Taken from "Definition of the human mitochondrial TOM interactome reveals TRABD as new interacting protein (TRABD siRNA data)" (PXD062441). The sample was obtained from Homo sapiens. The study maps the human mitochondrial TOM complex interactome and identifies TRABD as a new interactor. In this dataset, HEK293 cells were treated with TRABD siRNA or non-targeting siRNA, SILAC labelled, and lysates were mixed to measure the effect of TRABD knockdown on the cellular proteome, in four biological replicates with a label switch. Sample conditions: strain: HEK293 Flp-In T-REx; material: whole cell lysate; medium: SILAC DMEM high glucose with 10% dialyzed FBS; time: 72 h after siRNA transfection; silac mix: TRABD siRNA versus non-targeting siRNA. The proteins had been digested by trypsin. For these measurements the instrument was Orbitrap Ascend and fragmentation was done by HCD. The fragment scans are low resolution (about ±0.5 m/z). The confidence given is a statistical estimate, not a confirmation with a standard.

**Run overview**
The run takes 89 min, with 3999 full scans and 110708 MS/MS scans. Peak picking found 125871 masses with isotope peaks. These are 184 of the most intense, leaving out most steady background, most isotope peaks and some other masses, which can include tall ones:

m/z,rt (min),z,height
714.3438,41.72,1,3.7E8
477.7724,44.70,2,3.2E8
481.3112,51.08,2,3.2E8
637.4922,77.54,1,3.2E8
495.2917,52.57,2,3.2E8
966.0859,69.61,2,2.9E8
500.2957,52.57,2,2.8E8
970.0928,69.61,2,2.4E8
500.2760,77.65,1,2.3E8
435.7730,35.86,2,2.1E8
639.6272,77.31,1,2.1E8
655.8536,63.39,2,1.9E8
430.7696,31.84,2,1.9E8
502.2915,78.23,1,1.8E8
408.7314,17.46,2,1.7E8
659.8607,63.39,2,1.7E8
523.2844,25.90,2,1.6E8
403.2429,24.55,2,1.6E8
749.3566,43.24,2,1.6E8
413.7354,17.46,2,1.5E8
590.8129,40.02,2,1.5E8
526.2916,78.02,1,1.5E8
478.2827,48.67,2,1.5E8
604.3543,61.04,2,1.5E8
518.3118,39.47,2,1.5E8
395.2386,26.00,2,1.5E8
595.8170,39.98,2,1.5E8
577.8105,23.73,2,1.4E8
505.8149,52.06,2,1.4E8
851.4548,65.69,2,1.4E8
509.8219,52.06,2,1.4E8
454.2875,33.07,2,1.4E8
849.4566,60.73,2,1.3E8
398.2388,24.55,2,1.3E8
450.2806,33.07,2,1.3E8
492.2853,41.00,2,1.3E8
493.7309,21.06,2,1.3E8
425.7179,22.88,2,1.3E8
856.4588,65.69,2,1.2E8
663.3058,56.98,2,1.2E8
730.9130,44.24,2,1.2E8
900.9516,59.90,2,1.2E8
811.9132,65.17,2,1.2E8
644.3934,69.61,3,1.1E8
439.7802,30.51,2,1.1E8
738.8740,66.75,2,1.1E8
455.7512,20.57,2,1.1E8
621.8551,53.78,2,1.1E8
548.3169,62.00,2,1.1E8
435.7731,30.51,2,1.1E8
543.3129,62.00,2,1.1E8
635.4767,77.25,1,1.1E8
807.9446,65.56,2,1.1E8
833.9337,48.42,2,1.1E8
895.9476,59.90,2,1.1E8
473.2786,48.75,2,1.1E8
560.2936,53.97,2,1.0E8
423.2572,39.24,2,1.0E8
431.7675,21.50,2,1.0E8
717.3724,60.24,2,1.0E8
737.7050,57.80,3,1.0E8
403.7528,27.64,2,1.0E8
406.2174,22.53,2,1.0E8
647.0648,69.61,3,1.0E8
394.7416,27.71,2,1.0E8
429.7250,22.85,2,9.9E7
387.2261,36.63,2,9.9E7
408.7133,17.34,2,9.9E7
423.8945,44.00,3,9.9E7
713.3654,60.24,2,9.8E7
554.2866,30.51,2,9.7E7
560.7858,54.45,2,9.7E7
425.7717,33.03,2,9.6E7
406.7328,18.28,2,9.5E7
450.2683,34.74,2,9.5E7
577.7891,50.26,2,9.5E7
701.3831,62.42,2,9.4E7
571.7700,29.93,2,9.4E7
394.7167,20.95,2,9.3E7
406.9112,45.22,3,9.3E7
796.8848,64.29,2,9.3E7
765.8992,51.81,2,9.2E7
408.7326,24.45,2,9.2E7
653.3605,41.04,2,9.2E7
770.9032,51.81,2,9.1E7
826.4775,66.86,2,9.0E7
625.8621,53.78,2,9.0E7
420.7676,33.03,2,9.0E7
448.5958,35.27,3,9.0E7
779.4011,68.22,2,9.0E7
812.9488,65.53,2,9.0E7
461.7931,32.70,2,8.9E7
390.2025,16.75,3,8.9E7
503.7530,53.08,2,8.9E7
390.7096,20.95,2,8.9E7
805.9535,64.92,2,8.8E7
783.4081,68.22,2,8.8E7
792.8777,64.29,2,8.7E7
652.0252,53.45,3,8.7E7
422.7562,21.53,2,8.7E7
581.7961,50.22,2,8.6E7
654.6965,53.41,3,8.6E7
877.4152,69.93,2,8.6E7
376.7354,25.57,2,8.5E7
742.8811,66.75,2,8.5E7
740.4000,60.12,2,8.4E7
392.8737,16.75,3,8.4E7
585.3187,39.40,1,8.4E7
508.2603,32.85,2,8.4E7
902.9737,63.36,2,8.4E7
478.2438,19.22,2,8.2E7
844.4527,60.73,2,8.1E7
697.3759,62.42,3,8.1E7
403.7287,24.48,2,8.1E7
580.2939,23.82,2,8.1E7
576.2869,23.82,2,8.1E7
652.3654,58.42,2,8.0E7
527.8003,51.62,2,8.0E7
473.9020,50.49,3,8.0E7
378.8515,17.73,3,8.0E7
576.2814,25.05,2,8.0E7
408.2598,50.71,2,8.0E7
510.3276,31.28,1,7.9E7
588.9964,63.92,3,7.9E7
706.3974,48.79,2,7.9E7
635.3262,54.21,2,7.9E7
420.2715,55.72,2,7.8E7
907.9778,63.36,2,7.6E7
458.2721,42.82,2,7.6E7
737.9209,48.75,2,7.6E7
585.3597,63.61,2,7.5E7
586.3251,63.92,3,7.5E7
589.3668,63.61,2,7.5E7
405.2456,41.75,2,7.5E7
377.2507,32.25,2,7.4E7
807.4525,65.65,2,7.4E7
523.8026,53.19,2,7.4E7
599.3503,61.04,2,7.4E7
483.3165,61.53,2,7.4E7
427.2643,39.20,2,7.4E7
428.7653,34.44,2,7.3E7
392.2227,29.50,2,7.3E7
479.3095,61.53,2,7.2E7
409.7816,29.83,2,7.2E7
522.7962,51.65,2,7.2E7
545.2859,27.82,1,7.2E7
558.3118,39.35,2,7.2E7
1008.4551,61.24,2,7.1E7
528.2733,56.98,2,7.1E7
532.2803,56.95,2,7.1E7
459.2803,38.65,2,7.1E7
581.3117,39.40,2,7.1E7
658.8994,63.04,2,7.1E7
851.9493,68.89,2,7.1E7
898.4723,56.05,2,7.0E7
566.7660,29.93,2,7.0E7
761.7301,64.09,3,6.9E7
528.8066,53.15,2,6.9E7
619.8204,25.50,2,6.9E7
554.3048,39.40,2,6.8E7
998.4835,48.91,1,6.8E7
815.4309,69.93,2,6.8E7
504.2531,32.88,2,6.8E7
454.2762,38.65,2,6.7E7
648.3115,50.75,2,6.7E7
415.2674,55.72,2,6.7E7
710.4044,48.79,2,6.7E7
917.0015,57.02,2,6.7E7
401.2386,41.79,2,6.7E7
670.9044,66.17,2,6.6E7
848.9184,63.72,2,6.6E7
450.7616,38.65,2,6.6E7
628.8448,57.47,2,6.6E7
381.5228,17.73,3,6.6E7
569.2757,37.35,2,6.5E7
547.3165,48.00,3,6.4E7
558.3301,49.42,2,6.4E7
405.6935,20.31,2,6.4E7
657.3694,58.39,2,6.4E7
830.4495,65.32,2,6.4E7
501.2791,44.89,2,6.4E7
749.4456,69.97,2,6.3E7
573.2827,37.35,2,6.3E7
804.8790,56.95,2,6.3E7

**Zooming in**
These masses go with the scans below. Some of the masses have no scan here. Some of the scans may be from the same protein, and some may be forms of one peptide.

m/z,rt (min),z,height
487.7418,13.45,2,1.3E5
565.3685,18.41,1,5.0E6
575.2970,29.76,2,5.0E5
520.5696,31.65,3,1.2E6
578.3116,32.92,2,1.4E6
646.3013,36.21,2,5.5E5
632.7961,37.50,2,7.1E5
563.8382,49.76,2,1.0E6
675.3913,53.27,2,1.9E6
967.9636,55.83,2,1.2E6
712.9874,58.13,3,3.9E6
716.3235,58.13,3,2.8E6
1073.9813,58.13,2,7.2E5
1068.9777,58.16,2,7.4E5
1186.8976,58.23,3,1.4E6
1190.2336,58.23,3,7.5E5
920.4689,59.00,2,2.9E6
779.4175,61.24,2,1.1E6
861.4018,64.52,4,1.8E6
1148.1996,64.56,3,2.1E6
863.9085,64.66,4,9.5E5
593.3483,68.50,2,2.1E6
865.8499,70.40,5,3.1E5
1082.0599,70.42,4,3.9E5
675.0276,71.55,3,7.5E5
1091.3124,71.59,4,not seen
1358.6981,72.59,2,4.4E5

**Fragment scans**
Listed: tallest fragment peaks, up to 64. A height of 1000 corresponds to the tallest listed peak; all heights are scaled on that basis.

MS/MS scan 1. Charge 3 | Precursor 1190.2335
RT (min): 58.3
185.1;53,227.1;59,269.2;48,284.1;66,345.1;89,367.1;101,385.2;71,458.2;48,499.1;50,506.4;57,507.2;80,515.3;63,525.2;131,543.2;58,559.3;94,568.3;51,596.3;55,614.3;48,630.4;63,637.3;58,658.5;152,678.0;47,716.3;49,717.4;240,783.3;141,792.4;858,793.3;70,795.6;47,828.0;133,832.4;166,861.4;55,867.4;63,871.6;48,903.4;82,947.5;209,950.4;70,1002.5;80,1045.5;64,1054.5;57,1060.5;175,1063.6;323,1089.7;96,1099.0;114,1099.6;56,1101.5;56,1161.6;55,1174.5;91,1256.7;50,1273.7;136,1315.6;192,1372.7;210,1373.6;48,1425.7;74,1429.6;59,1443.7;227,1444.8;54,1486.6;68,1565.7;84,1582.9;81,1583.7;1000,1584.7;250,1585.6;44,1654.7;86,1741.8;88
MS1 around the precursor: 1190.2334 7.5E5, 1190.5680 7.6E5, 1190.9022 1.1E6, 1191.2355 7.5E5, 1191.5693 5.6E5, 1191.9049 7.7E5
Interpretation: LASPSGSTSSGLEVVAPEGTSAPGGGPGTLDDSATIC[Carbamidomethyl]R[Label:13C(6)15N(4)] (secure, 98%)
Protein: Transcription intermediary factor 1-beta (TRIM28, Q13263)
Interpreted peaks: 345.1 (y2), 458.2 (y3), 559.3 (y4), 630.4 (y5), 717.4 (y6), 832.4 (y7), 947.5 (y8), 1060.5 (y9), 1161.6 (y10), 1315.6 (y12), 658.5 (y12^2+), 1429.6 (y14), 1486.6 (y15), 1583.7 (y16), 792.4 (y16^2+), 1654.7 (y17), 828.0 (y17^2+), 1741.8 (y18), 871.6 (y18^2+), 950.4 (y20^2+), 1063.6 (y22^2+), 1045.5 (b12), 1174.5 (b13), 1273.7 (b14), 637.3 (b14^2+), 1443.7 (b16), 1565.7 (y16-H2O), 1054.5 (y22-H2O^2+), 1099.0 (y23^2+ or b25^2+), 1372.7 (y13 or b15), 1444.8 (b16 isotope), 1584.7 (y16 isotope)

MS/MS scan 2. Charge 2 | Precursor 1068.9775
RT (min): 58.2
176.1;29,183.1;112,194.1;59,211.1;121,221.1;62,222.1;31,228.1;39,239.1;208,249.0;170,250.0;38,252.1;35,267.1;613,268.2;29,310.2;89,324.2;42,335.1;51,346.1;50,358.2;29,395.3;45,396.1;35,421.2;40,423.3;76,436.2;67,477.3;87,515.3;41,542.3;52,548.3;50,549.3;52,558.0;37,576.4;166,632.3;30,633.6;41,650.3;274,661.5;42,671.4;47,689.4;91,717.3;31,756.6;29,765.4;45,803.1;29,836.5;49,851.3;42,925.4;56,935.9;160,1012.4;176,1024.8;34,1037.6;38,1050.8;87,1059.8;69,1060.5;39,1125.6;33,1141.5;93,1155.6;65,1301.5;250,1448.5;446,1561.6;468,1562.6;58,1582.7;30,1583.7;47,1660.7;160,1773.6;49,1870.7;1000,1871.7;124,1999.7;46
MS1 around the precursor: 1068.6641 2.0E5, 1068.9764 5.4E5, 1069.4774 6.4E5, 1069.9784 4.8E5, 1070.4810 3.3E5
Interpretation: HEPLVLFC[Carbamidomethyl]ESC[Carbamidomethyl]DTLTC[Carbamidomethyl]R (secure, 99%)
Protein: Transcription intermediary factor 1-beta (TRIM28, Q13263)
Interpreted peaks: 335.1 (y2), 436.2 (y3), 549.3 (y4), 650.3 (y5), 765.4 (y6), 925.4 (y7), 1012.4 (y8), 1141.5 (y9), 1301.5 (y10), 1448.5 (y11), 1561.6 (y12), 1660.7 (y13), 1773.6 (y14), 1870.7 (y15), 935.9 (y15^2+), 1999.7 (y16), 267.1 (b2), 477.3 (b4), 576.4 (b5), 689.4 (b6), 836.5 (b7), 1125.6 (b9), 632.3 (y5-H2O), 249.0 (b2-H2O), 346.1 (b3-H2O), 671.4 (b6-H2O), 239.1 (a2), 548.3 (a5), 661.5 (a6), 1562.6 (y12 isotope), 1871.7 (y15 isotope)

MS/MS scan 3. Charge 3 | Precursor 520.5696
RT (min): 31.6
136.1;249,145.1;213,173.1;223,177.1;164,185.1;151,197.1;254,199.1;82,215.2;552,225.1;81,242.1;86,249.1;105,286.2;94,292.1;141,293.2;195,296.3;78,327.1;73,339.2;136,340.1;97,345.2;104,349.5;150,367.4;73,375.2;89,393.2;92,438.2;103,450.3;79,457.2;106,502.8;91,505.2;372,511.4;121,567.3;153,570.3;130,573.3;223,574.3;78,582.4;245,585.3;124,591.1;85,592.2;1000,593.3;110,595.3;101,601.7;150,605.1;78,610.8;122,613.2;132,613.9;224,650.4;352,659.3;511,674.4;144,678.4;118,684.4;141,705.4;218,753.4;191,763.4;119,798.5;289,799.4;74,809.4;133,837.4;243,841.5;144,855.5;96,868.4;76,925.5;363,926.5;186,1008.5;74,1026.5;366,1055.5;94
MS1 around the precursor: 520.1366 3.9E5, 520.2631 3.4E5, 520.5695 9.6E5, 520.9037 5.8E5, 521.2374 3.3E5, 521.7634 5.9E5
Interpretation: ELPGHTGYLSC[Carbamidomethyl]C[Carbamidomethyl]R[Label:13C(6)15N(4)] (secure, 99%)
Protein: Guanine nucleotide-binding protein G(I)/G(S)/G(T) subunit beta-2 (GNB2, P62879) (or a close relative)
Interpreted peaks: 185.1 (y1), 345.2 (y2), 173.1 (y2^2+), 505.2 (y3), 592.2 (y4), 705.4 (y5), 868.4 (y6), 925.5 (y7), 1026.5 (y8), 582.4 (y9^2+), 610.8 (y10^2+), 659.3 (y11^2+), 855.5 (b8), 1055.5 (b10), 327.1 (y2-H2O), 1008.5 (y8-H2O), 650.4 (y11-H2O^2+), 674.4 (b7-H2O), 837.4 (b8-H2O), 215.2 (a2), 136.1 (Imm-Y), 593.3 (y4 isotope), 926.5 (y7 isotope)

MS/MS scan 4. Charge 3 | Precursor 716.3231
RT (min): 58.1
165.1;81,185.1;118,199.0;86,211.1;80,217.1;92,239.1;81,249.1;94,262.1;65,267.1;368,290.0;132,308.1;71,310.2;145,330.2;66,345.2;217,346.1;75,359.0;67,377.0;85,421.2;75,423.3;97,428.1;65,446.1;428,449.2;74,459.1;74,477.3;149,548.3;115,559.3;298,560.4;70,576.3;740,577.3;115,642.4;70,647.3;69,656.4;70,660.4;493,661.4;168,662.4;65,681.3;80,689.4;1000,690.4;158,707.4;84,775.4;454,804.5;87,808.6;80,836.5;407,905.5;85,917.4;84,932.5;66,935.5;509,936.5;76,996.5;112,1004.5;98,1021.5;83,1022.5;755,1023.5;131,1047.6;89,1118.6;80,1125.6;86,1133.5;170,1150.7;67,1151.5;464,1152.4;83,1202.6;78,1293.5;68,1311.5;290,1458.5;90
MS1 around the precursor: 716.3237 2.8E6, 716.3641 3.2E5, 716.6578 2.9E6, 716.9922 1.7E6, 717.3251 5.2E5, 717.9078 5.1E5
Relative to scan 2, this peptide measures about 10.01 Da heavier. Shared peaks include that scan's b2, b4, b6, b7 and b9. Shifted by that mass: that scan's y2 to 345.2, y3 to 446.1, y4 to 559.3, y5 to 660.4, y6 to 775.4.
Interpretation: HEPLVLFC[Carbamidomethyl]ESC[Carbamidomethyl]DTLTC[Carbamidomethyl]R[Label:13C(6)15N(4)] (secure, 99%)
Protein: Transcription intermediary factor 1-beta (TRIM28, Q13263)
Interpreted peaks: 185.1 (y1), 345.2 (y2), 446.1 (y3), 559.3 (y4), 660.4 (y5), 775.4 (y6), 935.5 (y7), 1022.5 (y8), 1151.5 (y9), 1311.5 (y10), 656.4 (y10^2+), 1458.5 (y11), 267.1 (b2), 477.3 (b4), 689.4 (b6), 836.5 (b7), 996.5 (b8), 1125.6 (b9), 428.1 (y3-H2O), 642.4 (y5-H2O), 917.4 (y7-H2O), 1133.5 (y9-H2O), 1293.5 (y10-H2O), 647.3 (y10-H2O^2+), 249.1 (b2-H2O), 449.2 (a4), 548.3 (a5), 808.6 (a7), 239.1 (a2 or b4^2+), 576.3 (b5 or y9^2+), 560.4 (y4 isotope), 661.4 (y5 isotope), 690.4 (b6 isotope), 936.5 (y7 isotope), 1023.5 (y8 isotope), 1152.4 (y9 isotope)

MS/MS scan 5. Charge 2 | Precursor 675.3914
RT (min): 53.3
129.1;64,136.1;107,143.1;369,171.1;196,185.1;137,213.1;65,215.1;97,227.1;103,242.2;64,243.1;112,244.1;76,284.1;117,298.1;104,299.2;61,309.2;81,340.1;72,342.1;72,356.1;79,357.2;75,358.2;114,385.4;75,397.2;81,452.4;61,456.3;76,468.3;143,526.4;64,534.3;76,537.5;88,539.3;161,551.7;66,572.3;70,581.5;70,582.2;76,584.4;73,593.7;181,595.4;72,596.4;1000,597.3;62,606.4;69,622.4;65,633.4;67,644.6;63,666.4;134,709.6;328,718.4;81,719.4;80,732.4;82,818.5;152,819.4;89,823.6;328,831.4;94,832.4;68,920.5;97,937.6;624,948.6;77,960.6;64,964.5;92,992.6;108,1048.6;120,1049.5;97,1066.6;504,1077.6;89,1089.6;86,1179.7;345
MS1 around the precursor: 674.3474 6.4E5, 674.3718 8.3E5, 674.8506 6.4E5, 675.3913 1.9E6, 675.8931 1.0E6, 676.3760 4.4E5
Interpretation: AVLENNLGAAVLR[Label:13C(6)15N(4)] (secure, 99%)
Protein: Methionine adenosyltransferase 2 subunit beta (MAT2B, Q9NZL9)
Interpreted peaks: 185.1 (y1), 298.1 (y2), 397.2 (y3), 468.3 (y4), 539.3 (y5), 596.4 (y6), 709.6 (y7), 823.6 (y8), 937.6 (y9), 1066.6 (y10), 1179.7 (y11), 171.1 (b2), 284.1 (b3), 920.5 (y9-NH3), 1048.6 (y10-H2O), 143.1 (a2), 666.4 (prec-H2O^2+), 597.3 (y6 isotope), 1049.5 (y10-H2O isotope)

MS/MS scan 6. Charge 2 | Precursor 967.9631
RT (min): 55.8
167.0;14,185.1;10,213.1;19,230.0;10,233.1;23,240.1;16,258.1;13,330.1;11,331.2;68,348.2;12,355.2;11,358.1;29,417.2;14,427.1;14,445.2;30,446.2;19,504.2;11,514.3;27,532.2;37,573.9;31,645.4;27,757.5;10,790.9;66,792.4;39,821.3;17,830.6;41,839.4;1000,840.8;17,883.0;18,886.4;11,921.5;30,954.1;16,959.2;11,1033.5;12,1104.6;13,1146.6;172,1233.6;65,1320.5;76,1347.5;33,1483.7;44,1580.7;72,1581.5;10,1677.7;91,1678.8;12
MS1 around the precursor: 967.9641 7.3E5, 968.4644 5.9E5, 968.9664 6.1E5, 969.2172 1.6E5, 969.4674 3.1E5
Interpretation: [Carbamidomethyl]-LSPPYSSPQEFAQDVGR (probable, 85%); other (outside chance, 15%)
Protein: Transcription intermediary factor 1-beta (TRIM28, Q13263)
Interpreted peaks: 331.2 (y3), 645.4 (y6), 792.4 (y7), 921.5 (y8), 1146.6 (y10), 573.9 (y10^2+), 1233.6 (y11), 1320.5 (y12), 1483.7 (y13), 1580.7 (y14), 790.9 (y14^2+), 1677.7 (y15), 839.4 (y15^2+), 258.1 (b2), 355.2 (b3), 886.4 (b8), 830.6 (y15-H2O^2+), 240.1 (b2-H2O), 1581.5 (y14 isotope), 1678.8 (y15 isotope)

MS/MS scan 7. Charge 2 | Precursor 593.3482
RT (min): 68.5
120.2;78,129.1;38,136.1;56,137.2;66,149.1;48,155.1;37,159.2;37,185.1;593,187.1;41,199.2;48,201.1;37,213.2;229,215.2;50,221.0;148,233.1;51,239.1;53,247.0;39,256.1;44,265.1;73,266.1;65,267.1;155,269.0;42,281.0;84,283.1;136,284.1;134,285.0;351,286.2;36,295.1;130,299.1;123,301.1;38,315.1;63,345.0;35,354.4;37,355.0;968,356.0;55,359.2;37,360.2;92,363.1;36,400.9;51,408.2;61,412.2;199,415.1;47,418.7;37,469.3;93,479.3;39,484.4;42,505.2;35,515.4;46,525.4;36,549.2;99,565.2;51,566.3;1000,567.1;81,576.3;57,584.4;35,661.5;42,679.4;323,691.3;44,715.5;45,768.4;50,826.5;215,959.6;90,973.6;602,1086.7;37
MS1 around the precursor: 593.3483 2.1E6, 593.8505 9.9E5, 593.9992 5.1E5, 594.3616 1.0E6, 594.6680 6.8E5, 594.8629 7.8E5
Interpretation: VIFFLPWQK[Label:13C(6)15N(2)] (secure, 99%)
Protein: Glycerol-3-phosphate dehydrogenase, mitochondrial (GPD2, P43304)
Interpreted peaks: 155.1 (y1), 283.1 (y2), 469.3 (y3), 566.3 (y4), 679.4 (y5), 826.5 (y6), 973.6 (y7), 1086.7 (y8), 213.2 (b2), 360.2 (b3), 137.2 (y1-H2O), 265.1 (y2-H2O), 549.2 (y4-NH3), 185.1 (a2), 479.3 (a4), 584.4 (prec-H2O^2+), 120.2 (Imm-F), 159.2 (Imm-W)

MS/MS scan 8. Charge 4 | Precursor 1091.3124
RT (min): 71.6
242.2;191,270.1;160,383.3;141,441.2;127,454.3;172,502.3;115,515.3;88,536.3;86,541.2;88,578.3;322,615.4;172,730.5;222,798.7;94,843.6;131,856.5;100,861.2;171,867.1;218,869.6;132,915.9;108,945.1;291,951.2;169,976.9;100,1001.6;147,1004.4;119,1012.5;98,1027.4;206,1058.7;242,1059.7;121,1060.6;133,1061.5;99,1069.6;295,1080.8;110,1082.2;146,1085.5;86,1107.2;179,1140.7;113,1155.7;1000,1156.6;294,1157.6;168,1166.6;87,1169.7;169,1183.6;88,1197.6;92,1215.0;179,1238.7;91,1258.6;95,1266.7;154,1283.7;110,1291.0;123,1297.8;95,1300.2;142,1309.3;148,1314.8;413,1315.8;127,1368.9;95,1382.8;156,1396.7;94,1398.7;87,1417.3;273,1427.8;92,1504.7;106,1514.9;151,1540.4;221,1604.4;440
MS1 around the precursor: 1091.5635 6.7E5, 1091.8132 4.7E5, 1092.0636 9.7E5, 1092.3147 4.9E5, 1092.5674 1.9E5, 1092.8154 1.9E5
Interpretation: [Carbamidomethyl]-VLLALFC[Carbamidomethyl]HEPC[Carbamidomethyl]RPLHQLATDSTFSLDQPGGTLDLTLIR (uncertain, 60%); other (uncertain, 40%)
Protein: Transcription intermediary factor 1-beta (TRIM28, Q13263), if the peptide is right
Interpreted peaks: 502.3 (y4), 615.4 (y5), 730.5 (y6), 843.6 (y7), 1001.6 (y9), 1058.7 (y10), 1155.7 (y11), 578.3 (y11^2+), 1283.7 (y12), 1398.7 (y13), 383.3 (b3), 454.3 (b4), 1140.7 (b9), 1107.2 (b18^2+), 1215.0 (b20^2+), 1258.6 (b21^2+), 1309.3 (b22^2+), 1382.8 (b23^2+), 1540.4 (b26^2+), 1604.4 (b27^2+), 1266.7 (y12-NH3), 856.5 (b7-H2O), 1417.3 (b24-H2O^2+), 242.2 (a2), 270.1 (b2 or y2-H2O), 951.2 (b15^2+ or b24^3+), 1300.2 (y24^2+ or b22-H2O^2+), 1059.7 (y10 isotope), 1156.6 (y11 isotope)

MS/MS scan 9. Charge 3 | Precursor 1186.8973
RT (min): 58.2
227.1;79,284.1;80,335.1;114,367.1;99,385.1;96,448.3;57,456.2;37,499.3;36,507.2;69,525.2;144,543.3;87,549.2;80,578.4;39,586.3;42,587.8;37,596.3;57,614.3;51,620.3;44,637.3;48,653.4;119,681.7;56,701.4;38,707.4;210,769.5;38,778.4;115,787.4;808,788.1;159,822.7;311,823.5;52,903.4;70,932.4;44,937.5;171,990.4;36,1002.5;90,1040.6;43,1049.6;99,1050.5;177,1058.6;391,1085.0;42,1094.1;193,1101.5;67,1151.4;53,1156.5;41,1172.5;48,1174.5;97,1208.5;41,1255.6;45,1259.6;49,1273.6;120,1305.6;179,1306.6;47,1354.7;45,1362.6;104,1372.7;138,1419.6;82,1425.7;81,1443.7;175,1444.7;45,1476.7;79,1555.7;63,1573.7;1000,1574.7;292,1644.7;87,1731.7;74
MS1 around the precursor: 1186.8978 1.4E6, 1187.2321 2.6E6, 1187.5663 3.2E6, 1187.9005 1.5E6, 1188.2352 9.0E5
Compared with scan 1, the neutral mass is about 10.01 Da lighter. The peaks in common include that scan's b13, b14, b14^2+ and b16. Shifted by that mass: scan 1's y2 to 335.1, y3 to 448.3, y4 to 549.2, y5 to 620.3, y6 to 707.4.
Interpretation: LASPSGSTSSGLEVVAPEGTSAPGGGPGTLDDSATIC[Carbamidomethyl]R (secure, 98%)
Protein: Transcription intermediary factor 1-beta (TRIM28, Q13263)
Interpreted peaks: 335.1 (y2), 448.3 (y3), 549.2 (y4), 620.3 (y5), 707.4 (y6), 937.5 (y8), 1050.5 (y9), 1151.4 (y10), 1208.5 (y11), 1305.6 (y12), 653.4 (y12^2+), 1362.6 (y13), 1419.6 (y14), 1476.7 (y15), 1573.7 (y16), 787.4 (y16^2+), 1644.7 (y17), 822.7 (y17^2+), 1731.7 (y18), 1058.6 (y22^2+), 1094.1 (y23^2+), 456.2 (b5), 701.4 (b8), 932.4 (b11), 1174.5 (b13), 587.8 (b13^2+), 1273.6 (b14), 637.3 (b14^2+), 1372.7 (b15), 1443.7 (b16), 1555.7 (y16-H2O), 1049.6 (y22-H2O^2+), 1085.0 (y23-H2O^2+), 1156.5 (b13-H2O), 1354.7 (b15-H2O), 1425.7 (b16-H2O), 1306.6 (y12 isotope), 1444.7 (b16 isotope), 1574.7 (y16 isotope)

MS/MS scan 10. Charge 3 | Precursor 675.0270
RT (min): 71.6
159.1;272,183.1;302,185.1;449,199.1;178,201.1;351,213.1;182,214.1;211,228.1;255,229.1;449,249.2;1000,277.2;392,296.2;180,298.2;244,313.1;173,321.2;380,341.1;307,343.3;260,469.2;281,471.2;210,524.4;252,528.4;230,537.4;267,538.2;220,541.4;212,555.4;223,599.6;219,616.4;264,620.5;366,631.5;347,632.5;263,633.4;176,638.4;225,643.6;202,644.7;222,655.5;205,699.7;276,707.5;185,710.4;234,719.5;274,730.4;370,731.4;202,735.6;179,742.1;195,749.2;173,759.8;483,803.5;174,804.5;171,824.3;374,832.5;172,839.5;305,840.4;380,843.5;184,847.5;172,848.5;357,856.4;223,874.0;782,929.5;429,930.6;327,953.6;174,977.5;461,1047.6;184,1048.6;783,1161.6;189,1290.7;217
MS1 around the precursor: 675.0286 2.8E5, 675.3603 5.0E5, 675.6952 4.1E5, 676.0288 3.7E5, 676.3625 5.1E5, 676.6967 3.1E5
Interpretation: YLVEVEELAEEVLADK[Label:13C(6)15N(2)]R[Label:13C(6)15N(4)] (secure, 99%)
Protein: p53 and DNA damage-regulated protein 1 (PDRG1, Q9NUG6)
Interpreted peaks: 185.1 (y1), 321.2 (y2), 620.5 (y5), 719.5 (y6), 848.5 (y7), 977.5 (y8), 1048.6 (y9), 1161.6 (y10), 1290.7 (y11), 710.4 (y12^2+), 759.8 (y13^2+), 824.3 (y14^2+), 874.0 (y15^2+), 277.2 (b2), 249.2 (a2)

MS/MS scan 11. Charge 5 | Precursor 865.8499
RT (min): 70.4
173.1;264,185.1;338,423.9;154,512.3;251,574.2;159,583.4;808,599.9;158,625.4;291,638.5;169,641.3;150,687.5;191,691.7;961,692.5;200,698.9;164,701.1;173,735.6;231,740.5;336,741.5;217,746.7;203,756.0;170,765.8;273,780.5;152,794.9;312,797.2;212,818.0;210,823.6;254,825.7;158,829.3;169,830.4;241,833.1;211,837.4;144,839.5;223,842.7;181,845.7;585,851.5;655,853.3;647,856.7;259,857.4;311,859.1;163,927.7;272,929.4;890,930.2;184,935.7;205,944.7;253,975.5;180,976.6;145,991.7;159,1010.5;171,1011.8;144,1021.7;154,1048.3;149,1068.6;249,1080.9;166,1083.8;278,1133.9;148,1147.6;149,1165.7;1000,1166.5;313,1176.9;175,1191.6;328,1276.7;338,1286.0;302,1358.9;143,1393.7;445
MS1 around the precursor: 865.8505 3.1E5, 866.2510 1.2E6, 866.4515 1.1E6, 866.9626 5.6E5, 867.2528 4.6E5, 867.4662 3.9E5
Interpretation: VLLALFC[Carbamidomethyl]HEPC[Carbamidomethyl]R[Label:13C(6)15N(4)]PLHQLATDSTFSLDQPGGTLDLTLIR[Label:13C(6)15N(4)] (secure, 99%)
Protein: Transcription intermediary factor 1-beta (TRIM28, Q13263)
Interpreted peaks: 185.1 (y1), 512.3 (y4), 625.4 (y5), 740.5 (y6), 853.3 (y7), 1068.6 (y10), 1165.7 (y11), 583.4 (y11^2+), 859.1 (b14^2+), 927.7 (b15^2+), 991.7 (b16^2+), 1048.3 (b17^2+), 1083.8 (b18^2+), 1133.9 (b19^2+), 1191.6 (b20^2+), 794.9 (b20^3+), 1286.0 (b22^2+), 857.4 (b22^3+), 935.7 (b24^3+), 1147.6 (y11-H2O), 1393.7 (b24-H2O^2+), 1011.8 (b26^3+ or y9), 1276.7 (b22-H2O^2+ or y12-NH3)

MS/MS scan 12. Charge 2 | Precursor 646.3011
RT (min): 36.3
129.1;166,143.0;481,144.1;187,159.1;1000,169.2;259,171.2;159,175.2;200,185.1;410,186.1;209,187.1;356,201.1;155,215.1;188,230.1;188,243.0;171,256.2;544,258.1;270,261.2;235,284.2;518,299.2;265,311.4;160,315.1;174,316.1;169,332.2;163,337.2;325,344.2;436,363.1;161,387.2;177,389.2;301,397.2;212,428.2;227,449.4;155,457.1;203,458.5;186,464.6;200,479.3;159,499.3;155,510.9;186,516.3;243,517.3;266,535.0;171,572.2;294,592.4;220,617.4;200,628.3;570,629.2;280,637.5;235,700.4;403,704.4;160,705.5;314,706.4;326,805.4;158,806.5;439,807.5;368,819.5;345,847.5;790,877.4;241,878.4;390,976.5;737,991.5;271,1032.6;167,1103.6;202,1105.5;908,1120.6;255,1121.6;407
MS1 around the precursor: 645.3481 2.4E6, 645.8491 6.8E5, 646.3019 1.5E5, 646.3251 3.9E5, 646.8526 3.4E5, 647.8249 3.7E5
Interpretation: SVEEFQC[Carbamidomethyl]LNR[Label:13C(6)15N(4)] (secure, 99%)
Protein: Cyclin-dependent kinase 11A (CDK11A, Q9UQ88) (or a close relative)
Interpreted peaks: 185.1 (y1), 299.2 (y2), 572.2 (y4), 700.4 (y5), 847.5 (y6), 976.5 (y7), 1105.5 (y8), 187.1 (b2), 316.1 (b3), 592.4 (b5), 159.1 (a2), 637.5 (prec-H2O^2+)

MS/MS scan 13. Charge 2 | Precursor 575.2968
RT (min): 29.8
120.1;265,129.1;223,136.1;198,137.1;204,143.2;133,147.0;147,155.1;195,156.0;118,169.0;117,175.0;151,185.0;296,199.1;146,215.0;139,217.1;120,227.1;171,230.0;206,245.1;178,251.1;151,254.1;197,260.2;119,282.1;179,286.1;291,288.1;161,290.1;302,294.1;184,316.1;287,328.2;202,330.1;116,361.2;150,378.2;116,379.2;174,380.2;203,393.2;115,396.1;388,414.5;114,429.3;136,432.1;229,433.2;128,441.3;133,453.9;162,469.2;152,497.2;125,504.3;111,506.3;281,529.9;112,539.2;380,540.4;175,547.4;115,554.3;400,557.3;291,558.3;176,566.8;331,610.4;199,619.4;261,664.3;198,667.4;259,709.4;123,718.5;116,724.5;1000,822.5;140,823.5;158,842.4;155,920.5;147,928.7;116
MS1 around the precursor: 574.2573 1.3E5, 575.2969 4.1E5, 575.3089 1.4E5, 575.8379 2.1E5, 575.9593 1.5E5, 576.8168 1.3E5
Interpretation: GDGPVGLGTPGGR[Label:13C(6)15N(4)] (secure, 99%)
Protein: Sodium- and chloride-dependent creatine transporter 1 (SLC6A8, P48029)
Interpreted peaks: 185.0 (y1), 396.1 (y4), 497.2 (y5), 554.3 (y6), 667.4 (y7), 724.5 (y8), 823.5 (y9), 920.5 (y10), 230.0 (b3), 282.1 (y3-NH3), 378.2 (y4-H2O), 379.2 (y4-NH3), 155.1 (b2-H2O)

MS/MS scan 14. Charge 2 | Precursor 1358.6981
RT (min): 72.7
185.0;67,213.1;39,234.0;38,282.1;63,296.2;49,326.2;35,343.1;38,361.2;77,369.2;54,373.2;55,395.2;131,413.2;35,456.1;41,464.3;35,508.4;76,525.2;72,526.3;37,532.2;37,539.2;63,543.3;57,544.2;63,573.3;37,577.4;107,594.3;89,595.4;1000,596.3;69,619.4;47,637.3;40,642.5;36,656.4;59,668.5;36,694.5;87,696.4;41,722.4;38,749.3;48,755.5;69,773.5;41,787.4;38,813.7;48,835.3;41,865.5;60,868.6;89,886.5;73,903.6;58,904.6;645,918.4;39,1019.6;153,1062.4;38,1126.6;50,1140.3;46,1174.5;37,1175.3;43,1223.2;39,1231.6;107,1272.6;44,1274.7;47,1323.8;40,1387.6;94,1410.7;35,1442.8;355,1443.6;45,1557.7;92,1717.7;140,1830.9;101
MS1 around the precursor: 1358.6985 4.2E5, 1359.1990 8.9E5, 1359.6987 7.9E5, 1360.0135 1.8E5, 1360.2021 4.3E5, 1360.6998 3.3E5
Interpretation: VLLSIC[Carbamidomethyl]SLLC[Carbamidomethyl]DPNPDDPLVPEIAR[Label:13C(6)15N(4)] (secure, 99%)
Protein: Ubiquitin-conjugating enzyme E2 D2 (UBE2D2, P62837) (or a close relative)
Interpreted peaks: 369.2 (y3), 595.4 (y5), 694.5 (y6), 904.6 (y8), 1019.6 (y9), 1231.6 (y11), 1442.8 (y13), 1557.7 (y14), 1717.7 (y15), 1830.9 (y16), 213.1 (b2), 326.2 (b3), 413.2 (b4), 773.5 (b7), 1274.7 (b11), 577.4 (y5-H2O), 395.2 (b4-H2O), 508.4 (b5-H2O), 668.5 (b6-H2O), 755.5 (b7-H2O), 868.6 (b8-H2O), 596.3 (y5 isotope), 1443.6 (y13 isotope)

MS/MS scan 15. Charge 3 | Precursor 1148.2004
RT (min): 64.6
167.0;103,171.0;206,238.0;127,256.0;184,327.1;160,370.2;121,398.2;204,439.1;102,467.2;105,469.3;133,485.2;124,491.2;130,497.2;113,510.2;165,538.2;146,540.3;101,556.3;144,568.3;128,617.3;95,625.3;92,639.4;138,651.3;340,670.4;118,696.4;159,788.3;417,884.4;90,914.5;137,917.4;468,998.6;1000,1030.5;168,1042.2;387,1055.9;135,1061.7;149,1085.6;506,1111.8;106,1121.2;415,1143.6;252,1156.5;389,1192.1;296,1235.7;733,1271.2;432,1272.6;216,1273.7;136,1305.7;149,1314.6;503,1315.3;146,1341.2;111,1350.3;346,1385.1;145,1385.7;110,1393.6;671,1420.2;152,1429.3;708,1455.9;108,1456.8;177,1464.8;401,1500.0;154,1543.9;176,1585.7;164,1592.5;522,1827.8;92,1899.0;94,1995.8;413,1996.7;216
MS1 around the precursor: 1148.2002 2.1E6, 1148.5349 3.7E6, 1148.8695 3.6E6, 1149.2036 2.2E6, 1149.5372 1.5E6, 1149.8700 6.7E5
Interpretation: STAPSAAASASASAAASSPAGGGAEALELLEHC[Carbamidomethyl]GVC[Carbamidomethyl]R (secure, 99%)
Protein: Transcription intermediary factor 1-beta (TRIM28, Q13263)
Interpreted peaks: 491.2 (y4), 651.3 (y5), 788.3 (y6), 917.4 (y7), 1030.5 (y8), 1143.6 (y9), 1272.6 (y10), 1385.7 (y11), 1456.8 (y12), 1585.7 (y13), 1827.8 (y17), 914.5 (y17^2+), 1899.0 (y18), 1995.8 (y19), 998.6 (y19^2+), 1042.2 (y20^2+), 1085.6 (y21^2+), 1121.2 (y22^2+), 1156.5 (y23^2+), 1192.1 (y24^2+), 1235.7 (y25^2+), 1271.2 (y26^2+), 1314.6 (y27^2+), 1350.3 (y28^2+), 1393.6 (y29^2+), 1429.3 (y30^2+), 1464.8 (y31^2+), 1500.0 (y32^2+), 1543.9 (y33^2+), 1592.5 (y34^2+), 1305.7 (y27-H2O^2+), 1341.2 (y28-H2O^2+), 1420.2 (y30-H2O^2+), 1455.9 (y31-H2O^2+), 171.0 (b2-H2O), 497.2 (b6-H2O), 568.3 (b7-H2O), 639.4 (b8-H2O), 884.4 (b11-H2O), 1385.1 (y29-NH3^2+ or y29-H2O^2+), 1273.7 (y10 isotope), 1996.7 (y19 isotope)

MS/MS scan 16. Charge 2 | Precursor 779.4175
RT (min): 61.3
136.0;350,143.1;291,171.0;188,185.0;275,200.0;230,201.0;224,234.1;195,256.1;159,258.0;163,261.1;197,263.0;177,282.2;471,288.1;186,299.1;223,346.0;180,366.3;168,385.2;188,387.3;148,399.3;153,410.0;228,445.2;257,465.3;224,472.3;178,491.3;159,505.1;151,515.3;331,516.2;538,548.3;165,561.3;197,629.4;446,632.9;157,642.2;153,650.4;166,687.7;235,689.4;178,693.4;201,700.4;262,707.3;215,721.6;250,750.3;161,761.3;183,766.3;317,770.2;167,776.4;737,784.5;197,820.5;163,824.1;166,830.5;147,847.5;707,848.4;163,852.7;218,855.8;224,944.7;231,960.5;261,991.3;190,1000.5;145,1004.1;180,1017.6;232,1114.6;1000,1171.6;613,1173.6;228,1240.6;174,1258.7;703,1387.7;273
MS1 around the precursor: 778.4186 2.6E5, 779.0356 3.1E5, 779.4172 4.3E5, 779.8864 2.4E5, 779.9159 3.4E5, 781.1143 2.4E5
Interpretation: VAESGPGLAFIAYPR[Label:13C(6)15N(4)] (secure, 99%)
Protein: Sodium- and chloride-dependent creatine transporter 1 (SLC6A8, P48029) (or a close relative)
Interpreted peaks: 185.0 (y1), 282.2 (y2), 445.2 (y3), 516.2 (y4), 629.4 (y5), 776.4 (y6), 847.5 (y7), 960.5 (y8), 1017.6 (y9), 1114.6 (y10), 1171.6 (y11), 1258.7 (y12), 1387.7 (y13), 171.0 (b2), 387.3 (b4), 830.5 (y7-NH3), 1000.5 (y9-NH3), 1240.6 (y12-H2O), 693.4 (b8-H2O), 143.1 (a2), 136.0 (Imm-Y), 848.4 (y7 isotope)

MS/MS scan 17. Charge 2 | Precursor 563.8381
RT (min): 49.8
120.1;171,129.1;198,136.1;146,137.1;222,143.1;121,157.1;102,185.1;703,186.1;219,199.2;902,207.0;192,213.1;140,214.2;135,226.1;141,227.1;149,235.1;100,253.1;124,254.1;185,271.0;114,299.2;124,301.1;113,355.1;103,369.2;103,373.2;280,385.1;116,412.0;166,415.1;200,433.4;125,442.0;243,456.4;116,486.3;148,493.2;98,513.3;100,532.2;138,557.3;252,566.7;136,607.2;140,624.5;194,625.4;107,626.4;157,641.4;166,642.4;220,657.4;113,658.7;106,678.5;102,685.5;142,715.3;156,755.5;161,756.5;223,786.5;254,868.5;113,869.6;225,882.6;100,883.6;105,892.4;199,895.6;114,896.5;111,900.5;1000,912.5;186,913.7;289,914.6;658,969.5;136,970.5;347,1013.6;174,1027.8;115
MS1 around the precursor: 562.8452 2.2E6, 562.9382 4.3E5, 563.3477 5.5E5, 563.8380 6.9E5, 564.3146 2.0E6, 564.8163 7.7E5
Interpretation: LINTQAIFAK[Label:13C(6)15N(2)] (secure, 99%)
Protein: Deoxyhypusine synthase (DHPS, P49366)
Interpreted peaks: 226.1 (y2), 373.2 (y3), 486.3 (y4), 557.3 (y5), 685.5 (y6), 786.5 (y7), 900.5 (y8), 1013.6 (y9), 227.1 (b2), 641.4 (b6), 199.2 (a2), 883.6 (b8-H2O or y8-NH3), 120.1 (Imm-F)

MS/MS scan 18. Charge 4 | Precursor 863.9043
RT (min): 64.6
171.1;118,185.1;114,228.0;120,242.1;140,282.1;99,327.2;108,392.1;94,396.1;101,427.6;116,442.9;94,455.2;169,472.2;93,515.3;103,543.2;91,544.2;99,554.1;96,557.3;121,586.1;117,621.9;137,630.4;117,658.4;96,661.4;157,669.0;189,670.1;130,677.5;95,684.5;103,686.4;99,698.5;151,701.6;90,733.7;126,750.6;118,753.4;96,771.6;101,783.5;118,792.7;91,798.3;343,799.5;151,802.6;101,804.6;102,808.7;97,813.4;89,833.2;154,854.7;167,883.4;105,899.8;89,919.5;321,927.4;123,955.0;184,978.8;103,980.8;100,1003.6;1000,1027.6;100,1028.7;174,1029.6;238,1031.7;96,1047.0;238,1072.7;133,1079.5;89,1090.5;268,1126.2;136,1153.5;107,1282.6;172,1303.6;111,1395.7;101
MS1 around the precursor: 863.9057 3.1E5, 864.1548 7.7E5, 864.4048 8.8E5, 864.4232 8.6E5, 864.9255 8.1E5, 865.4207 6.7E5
Against scan 15, this peptide measures about 10.01 Da heavier. Moved by the same mass: that scan's y5 to 661.4, y6 to 798.3, y7 to 927.4, y9 to 1153.5, y10 to 1282.6.
Interpretation: STAPSAAASASASAAASSPAGGGAEALELLEHC[Carbamidomethyl]GVC[Carbamidomethyl]R[Label:13C(6)15N(4)] (probable, 90%)
Protein: Transcription intermediary factor 1-beta (TRIM28, Q13263)
Interpreted peaks: 185.1 (y1), 661.4 (y5), 798.3 (y6), 927.4 (y7), 1153.5 (y9), 1282.6 (y10), 1395.7 (y11), 919.5 (y17^2+), 955.0 (y18^2+), 1003.6 (y19^2+), 1047.0 (y20^2+), 1090.5 (y21^2+), 1126.2 (y22^2+), 515.3 (b6), 586.1 (b7), 808.7 (b20^2+), 1029.6 (b26^2+), 327.2 (y2-H2O), 171.1 (b2-H2O), 242.1 (b3-H2O), 698.5 (y11^2+ or y20^3+)

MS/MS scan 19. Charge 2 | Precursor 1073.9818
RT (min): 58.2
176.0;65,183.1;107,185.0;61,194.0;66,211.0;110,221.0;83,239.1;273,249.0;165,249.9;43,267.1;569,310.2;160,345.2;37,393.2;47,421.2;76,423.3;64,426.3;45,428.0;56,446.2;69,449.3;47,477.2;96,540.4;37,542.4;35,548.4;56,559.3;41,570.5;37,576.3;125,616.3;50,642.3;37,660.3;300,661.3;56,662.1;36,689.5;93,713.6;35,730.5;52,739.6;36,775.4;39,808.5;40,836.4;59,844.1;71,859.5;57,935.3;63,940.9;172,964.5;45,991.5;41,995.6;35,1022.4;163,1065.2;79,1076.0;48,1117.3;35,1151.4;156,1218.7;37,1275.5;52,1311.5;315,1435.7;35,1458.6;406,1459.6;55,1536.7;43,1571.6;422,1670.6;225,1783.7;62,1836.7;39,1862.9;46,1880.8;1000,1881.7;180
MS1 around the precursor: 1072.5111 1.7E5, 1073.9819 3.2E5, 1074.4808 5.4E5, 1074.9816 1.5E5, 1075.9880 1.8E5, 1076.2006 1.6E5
The same neutral mass as scan 4, at another charge and at about the same time. The peaks in common include scan 4's y4, y5, y6, y7, y8, y9, y10 and y11.
Interpretation: HEPLVLFC[Carbamidomethyl]ESC[Carbamidomethyl]DTLTC[Carbamidomethyl]R[Label:13C(6)15N(4)] (secure, 99%)
Protein: Transcription intermediary factor 1-beta (TRIM28, Q13263)
Interpreted peaks: 185.0 (y1), 345.2 (y2), 446.2 (y3), 559.3 (y4), 660.3 (y5), 775.4 (y6), 935.3 (y7), 1022.4 (y8), 1151.4 (y9), 1311.5 (y10), 1458.6 (y11), 1571.6 (y12), 1670.6 (y13), 1783.7 (y14), 1880.8 (y15), 940.9 (y15^2+), 267.1 (b2), 477.2 (b4), 576.3 (b5), 689.5 (b6), 836.4 (b7), 542.4 (y4-NH3), 642.3 (y5-H2O), 1862.9 (y15-H2O), 249.0 (b2-H2O), 239.1 (a2), 449.3 (a4), 548.4 (a5), 808.5 (a7), 1065.2 (prec-H2O^2+), 1881.7 (y15 isotope)

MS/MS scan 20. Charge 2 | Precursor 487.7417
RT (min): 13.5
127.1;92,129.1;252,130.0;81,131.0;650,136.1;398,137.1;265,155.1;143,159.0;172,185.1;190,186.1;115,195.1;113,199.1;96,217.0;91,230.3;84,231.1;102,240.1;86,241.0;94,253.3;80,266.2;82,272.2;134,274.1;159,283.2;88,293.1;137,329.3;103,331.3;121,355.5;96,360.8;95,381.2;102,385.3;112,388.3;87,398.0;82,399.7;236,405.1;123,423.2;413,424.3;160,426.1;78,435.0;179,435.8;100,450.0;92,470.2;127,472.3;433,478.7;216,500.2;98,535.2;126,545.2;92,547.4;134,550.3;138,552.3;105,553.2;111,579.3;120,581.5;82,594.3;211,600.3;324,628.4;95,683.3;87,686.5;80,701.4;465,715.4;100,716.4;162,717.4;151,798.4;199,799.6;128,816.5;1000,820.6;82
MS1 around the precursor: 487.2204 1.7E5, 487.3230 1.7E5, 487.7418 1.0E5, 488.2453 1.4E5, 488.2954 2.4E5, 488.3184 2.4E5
Interpretation: SADTQSISR[Label:13C(6)15N(4)] (secure, 99%)
Protein: Glycerol-3-phosphate dehydrogenase, mitochondrial (GPD2, P43304)
Interpreted peaks: 185.1 (y1), 272.2 (y2), 385.3 (y3), 472.3 (y4), 600.3 (y5), 701.4 (y6), 816.5 (y7), 159.0 (b2), 274.1 (b3), 683.3 (y6-H2O), 798.4 (y7-H2O), 131.0 (a2), 478.7 (prec-H2O^2+), 799.6 (y7-H2O isotope)

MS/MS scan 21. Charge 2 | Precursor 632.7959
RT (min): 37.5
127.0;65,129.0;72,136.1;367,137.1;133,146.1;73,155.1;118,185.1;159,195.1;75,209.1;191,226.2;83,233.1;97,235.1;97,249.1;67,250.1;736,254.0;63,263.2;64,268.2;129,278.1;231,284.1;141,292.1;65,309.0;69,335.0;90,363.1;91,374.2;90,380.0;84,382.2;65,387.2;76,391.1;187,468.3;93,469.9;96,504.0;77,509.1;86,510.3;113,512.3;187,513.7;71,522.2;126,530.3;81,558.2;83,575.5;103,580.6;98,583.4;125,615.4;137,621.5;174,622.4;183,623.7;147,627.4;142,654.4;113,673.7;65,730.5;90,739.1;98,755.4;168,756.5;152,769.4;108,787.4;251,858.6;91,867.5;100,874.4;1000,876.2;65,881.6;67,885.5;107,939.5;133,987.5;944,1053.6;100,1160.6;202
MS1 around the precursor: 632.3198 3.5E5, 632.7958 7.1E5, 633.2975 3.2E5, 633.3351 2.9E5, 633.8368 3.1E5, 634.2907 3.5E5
Interpretation: NYLSC[Carbamidomethyl]DVEVR[Label:13C(6)15N(4)] (secure, 99%)
Protein: Glycerol-3-phosphate dehydrogenase, mitochondrial (GPD2, P43304)
Interpreted peaks: 185.1 (y1), 284.1 (y2), 512.3 (y4), 627.4 (y5), 787.4 (y6), 874.4 (y7), 987.5 (y8), 278.1 (b2), 391.1 (b3), 769.4 (y6-H2O), 374.2 (b3-NH3), 250.1 (a2), 623.7 (prec-H2O^2+), 136.1 (Imm-Y)

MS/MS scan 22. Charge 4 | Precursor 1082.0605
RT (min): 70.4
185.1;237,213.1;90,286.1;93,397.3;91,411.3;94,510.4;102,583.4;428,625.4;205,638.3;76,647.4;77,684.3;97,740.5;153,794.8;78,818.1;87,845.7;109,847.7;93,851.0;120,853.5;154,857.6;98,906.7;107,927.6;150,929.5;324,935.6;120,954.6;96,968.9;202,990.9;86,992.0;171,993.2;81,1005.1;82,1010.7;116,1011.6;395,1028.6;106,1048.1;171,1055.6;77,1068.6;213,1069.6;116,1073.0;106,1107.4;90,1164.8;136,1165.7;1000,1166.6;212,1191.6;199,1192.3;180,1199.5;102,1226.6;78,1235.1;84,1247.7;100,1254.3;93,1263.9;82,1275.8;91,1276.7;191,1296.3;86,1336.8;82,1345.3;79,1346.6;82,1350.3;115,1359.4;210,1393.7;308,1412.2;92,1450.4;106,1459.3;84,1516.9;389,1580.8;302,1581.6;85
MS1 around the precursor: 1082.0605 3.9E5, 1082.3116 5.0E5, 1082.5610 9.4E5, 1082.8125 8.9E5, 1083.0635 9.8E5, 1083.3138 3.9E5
Same neutral mass as scan 11, in a different charge state and at about the same time. The peaks in common include that scan's b22^3+, y1, y5, y6, y7, y10, y11 and y11^2+.
Interpretation: VLLALFC[Carbamidomethyl]HEPC[Carbamidomethyl]R[Label:13C(6)15N(4)]PLHQLATDSTFSLDQPGGTLDLTLIR[Label:13C(6)15N(4)] (secure, 99%)
Protein: Transcription intermediary factor 1-beta (TRIM28, Q13263)
Interpreted peaks: 185.1 (y1), 411.3 (y3), 625.4 (y5), 740.5 (y6), 853.5 (y7), 954.6 (y8), 1011.6 (y9), 1068.6 (y10), 1165.7 (y11), 583.4 (y11^2+), 647.4 (y12^2+), 213.1 (b2), 397.3 (b4), 510.4 (b5), 927.6 (b15^2+), 992.0 (b16^2+), 1048.1 (b17^2+), 1191.6 (b20^2+), 794.8 (b20^3+), 1235.1 (b21^2+), 857.6 (b22^3+), 1359.4 (b23^2+), 906.7 (b23^3+), 1459.3 (b25^2+), 1516.9 (b26^2+), 1580.8 (b27^2+), 638.3 (y12-H2O^2+), 1296.3 (y24-H2O^2+), 1350.3 (b23-H2O^2+), 1393.7 (b24-H2O^2+), 1450.4 (b25-H2O^2+), 1055.6 (a9), 1276.7 (b22-H2O^2+ or y12-NH3), 1069.6 (y10 isotope), 1166.6 (y11 isotope)

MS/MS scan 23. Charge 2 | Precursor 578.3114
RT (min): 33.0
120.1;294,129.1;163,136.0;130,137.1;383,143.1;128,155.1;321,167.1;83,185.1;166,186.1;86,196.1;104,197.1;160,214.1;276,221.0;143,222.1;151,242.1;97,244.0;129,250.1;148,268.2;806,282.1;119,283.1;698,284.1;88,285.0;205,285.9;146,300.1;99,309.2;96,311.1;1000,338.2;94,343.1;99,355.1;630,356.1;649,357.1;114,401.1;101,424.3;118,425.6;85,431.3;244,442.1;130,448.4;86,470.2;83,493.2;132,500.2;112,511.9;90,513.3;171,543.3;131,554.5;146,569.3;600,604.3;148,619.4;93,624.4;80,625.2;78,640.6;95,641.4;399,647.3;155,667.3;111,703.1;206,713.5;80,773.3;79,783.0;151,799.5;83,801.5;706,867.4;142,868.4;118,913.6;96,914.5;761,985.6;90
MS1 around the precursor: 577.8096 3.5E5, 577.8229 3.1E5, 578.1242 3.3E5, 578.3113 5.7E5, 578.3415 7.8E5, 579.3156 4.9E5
Interpretation: QLLC[Carbamidomethyl]GAAVGTR[Label:13C(6)15N(4)] (secure, 99%)
Protein: Inosine-5'-monophosphate dehydrogenase 1 (IMPDH1, P20839)
Interpreted peaks: 185.1 (y1), 343.1 (y3), 442.1 (y4), 513.3 (y5), 641.4 (y7), 801.5 (y8), 914.5 (y9), 242.1 (b2), 355.1 (b3), 167.1 (y1-H2O), 268.2 (y2-H2O), 424.3 (y4-H2O), 624.4 (y7-NH3), 338.2 (b3-NH3), 214.1 (a2), 569.3 (prec-H2O^2+)

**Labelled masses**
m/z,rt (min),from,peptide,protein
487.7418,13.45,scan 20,SADTQSISR[Label:13C(6)15N(4)],GPD2
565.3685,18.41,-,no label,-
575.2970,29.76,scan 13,GDGPVGLGTPGGR[Label:13C(6)15N(4)],SLC6A8
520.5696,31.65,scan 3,ELPGHTGYLSC[Carbamidomethyl]C[Carbamidomethyl]R[Label:13C(6)15N(4)],GNB2 (or a close relative)
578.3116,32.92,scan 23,QLLC[Carbamidomethyl]GAAVGTR[Label:13C(6)15N(4)],IMPDH1
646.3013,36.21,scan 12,SVEEFQC[Carbamidomethyl]LNR[Label:13C(6)15N(4)],CDK11A (or a close relative)
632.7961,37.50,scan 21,NYLSC[Carbamidomethyl]DVEVR[Label:13C(6)15N(4)],GPD2
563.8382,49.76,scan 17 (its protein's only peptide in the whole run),LINTQAIFAK[Label:13C(6)15N(2)],DHPS (rests on one peptide)
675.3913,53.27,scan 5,AVLENNLGAAVLR[Label:13C(6)15N(4)],MAT2B
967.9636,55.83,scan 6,[Carbamidomethyl]-LSPPYSSPQEFAQDVGR,TRIM28
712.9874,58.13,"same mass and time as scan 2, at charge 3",HEPLVLFC[Carbamidomethyl]ESC[Carbamidomethyl]DTLTC[Carbamidomethyl]R,TRIM28
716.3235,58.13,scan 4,HEPLVLFC[Carbamidomethyl]ESC[Carbamidomethyl]DTLTC[Carbamidomethyl]R[Label:13C(6)15N(4)],TRIM28
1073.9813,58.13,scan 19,HEPLVLFC[Carbamidomethyl]ESC[Carbamidomethyl]DTLTC[Carbamidomethyl]R[Label:13C(6)15N(4)],TRIM28
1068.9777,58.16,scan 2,HEPLVLFC[Carbamidomethyl]ESC[Carbamidomethyl]DTLTC[Carbamidomethyl]R,TRIM28
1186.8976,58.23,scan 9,LASPSGSTSSGLEVVAPEGTSAPGGGPGTLDDSATIC[Carbamidomethyl]R,TRIM28
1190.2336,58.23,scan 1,LASPSGSTSSGLEVVAPEGTSAPGGGPGTLDDSATIC[Carbamidomethyl]R[Label:13C(6)15N(4)],TRIM28
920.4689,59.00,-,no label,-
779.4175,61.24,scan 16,VAESGPGLAFIAYPR[Label:13C(6)15N(4)],SLC6A8 (or a close relative)
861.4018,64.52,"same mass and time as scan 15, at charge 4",STAPSAAASASASAAASSPAGGGAEALELLEHC[Carbamidomethyl]GVC[Carbamidomethyl]R,TRIM28
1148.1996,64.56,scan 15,STAPSAAASASASAAASSPAGGGAEALELLEHC[Carbamidomethyl]GVC[Carbamidomethyl]R,TRIM28
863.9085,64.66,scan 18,STAPSAAASASASAAASSPAGGGAEALELLEHC[Carbamidomethyl]GVC[Carbamidomethyl]R[Label:13C(6)15N(4)],TRIM28
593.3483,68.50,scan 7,VIFFLPWQK[Label:13C(6)15N(2)],GPD2
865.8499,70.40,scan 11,VLLALFC[Carbamidomethyl]HEPC[Carbamidomethyl]R[Label:13C(6)15N(4)]PLHQLATDSTFSLDQPGGTLDLTLIR[Label:13C(6)15N(4)],TRIM28
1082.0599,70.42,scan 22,VLLALFC[Carbamidomethyl]HEPC[Carbamidomethyl]R[Label:13C(6)15N(4)]PLHQLATDSTFSLDQPGGTLDLTLIR[Label:13C(6)15N(4)],TRIM28
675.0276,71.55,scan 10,YLVEVEELAEEVLADK[Label:13C(6)15N(2)]R[Label:13C(6)15N(4)],PDRG1
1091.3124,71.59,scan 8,[Carbamidomethyl]-VLLALFC[Carbamidomethyl]HEPC[Carbamidomethyl]RPLHQLATDSTFSLDQPGGTLDLTLIR (uncertain),"TRIM28, if the peptide is right"
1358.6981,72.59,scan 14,VLLSIC[Carbamidomethyl]SLLC[Carbamidomethyl]DPNPDDPLVPEIAR[Label:13C(6)15N(4)],UBE2D2 (or a close relative)

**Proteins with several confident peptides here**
- Scans 1, 2, 4, 6, 9, 11, 15, 18, 19 and 22: 5 peptides of Transcription intermediary factor 1-beta (TRIM28, Q13263). These scans cover residues 33-69, 214-230, 592-629, 707-744 and 751-767 of its 835 residues. Scan 8 may belong here too.
- Scans 7, 20 and 21: 3 peptides of Glycerol-3-phosphate dehydrogenase, mitochondrial (GPD2, P43304). These scans cover residues 340-348, 381-390 and 410-418 of its 727 residues.
- Scans 13 and 16: 2 peptides of Sodium- and chloride-dependent creatine transporter 1 (SLC6A8, P48029). These scans cover residues 34-46 and 377-391 of its 635 residues. 1 of the peptides could also come from a close relative.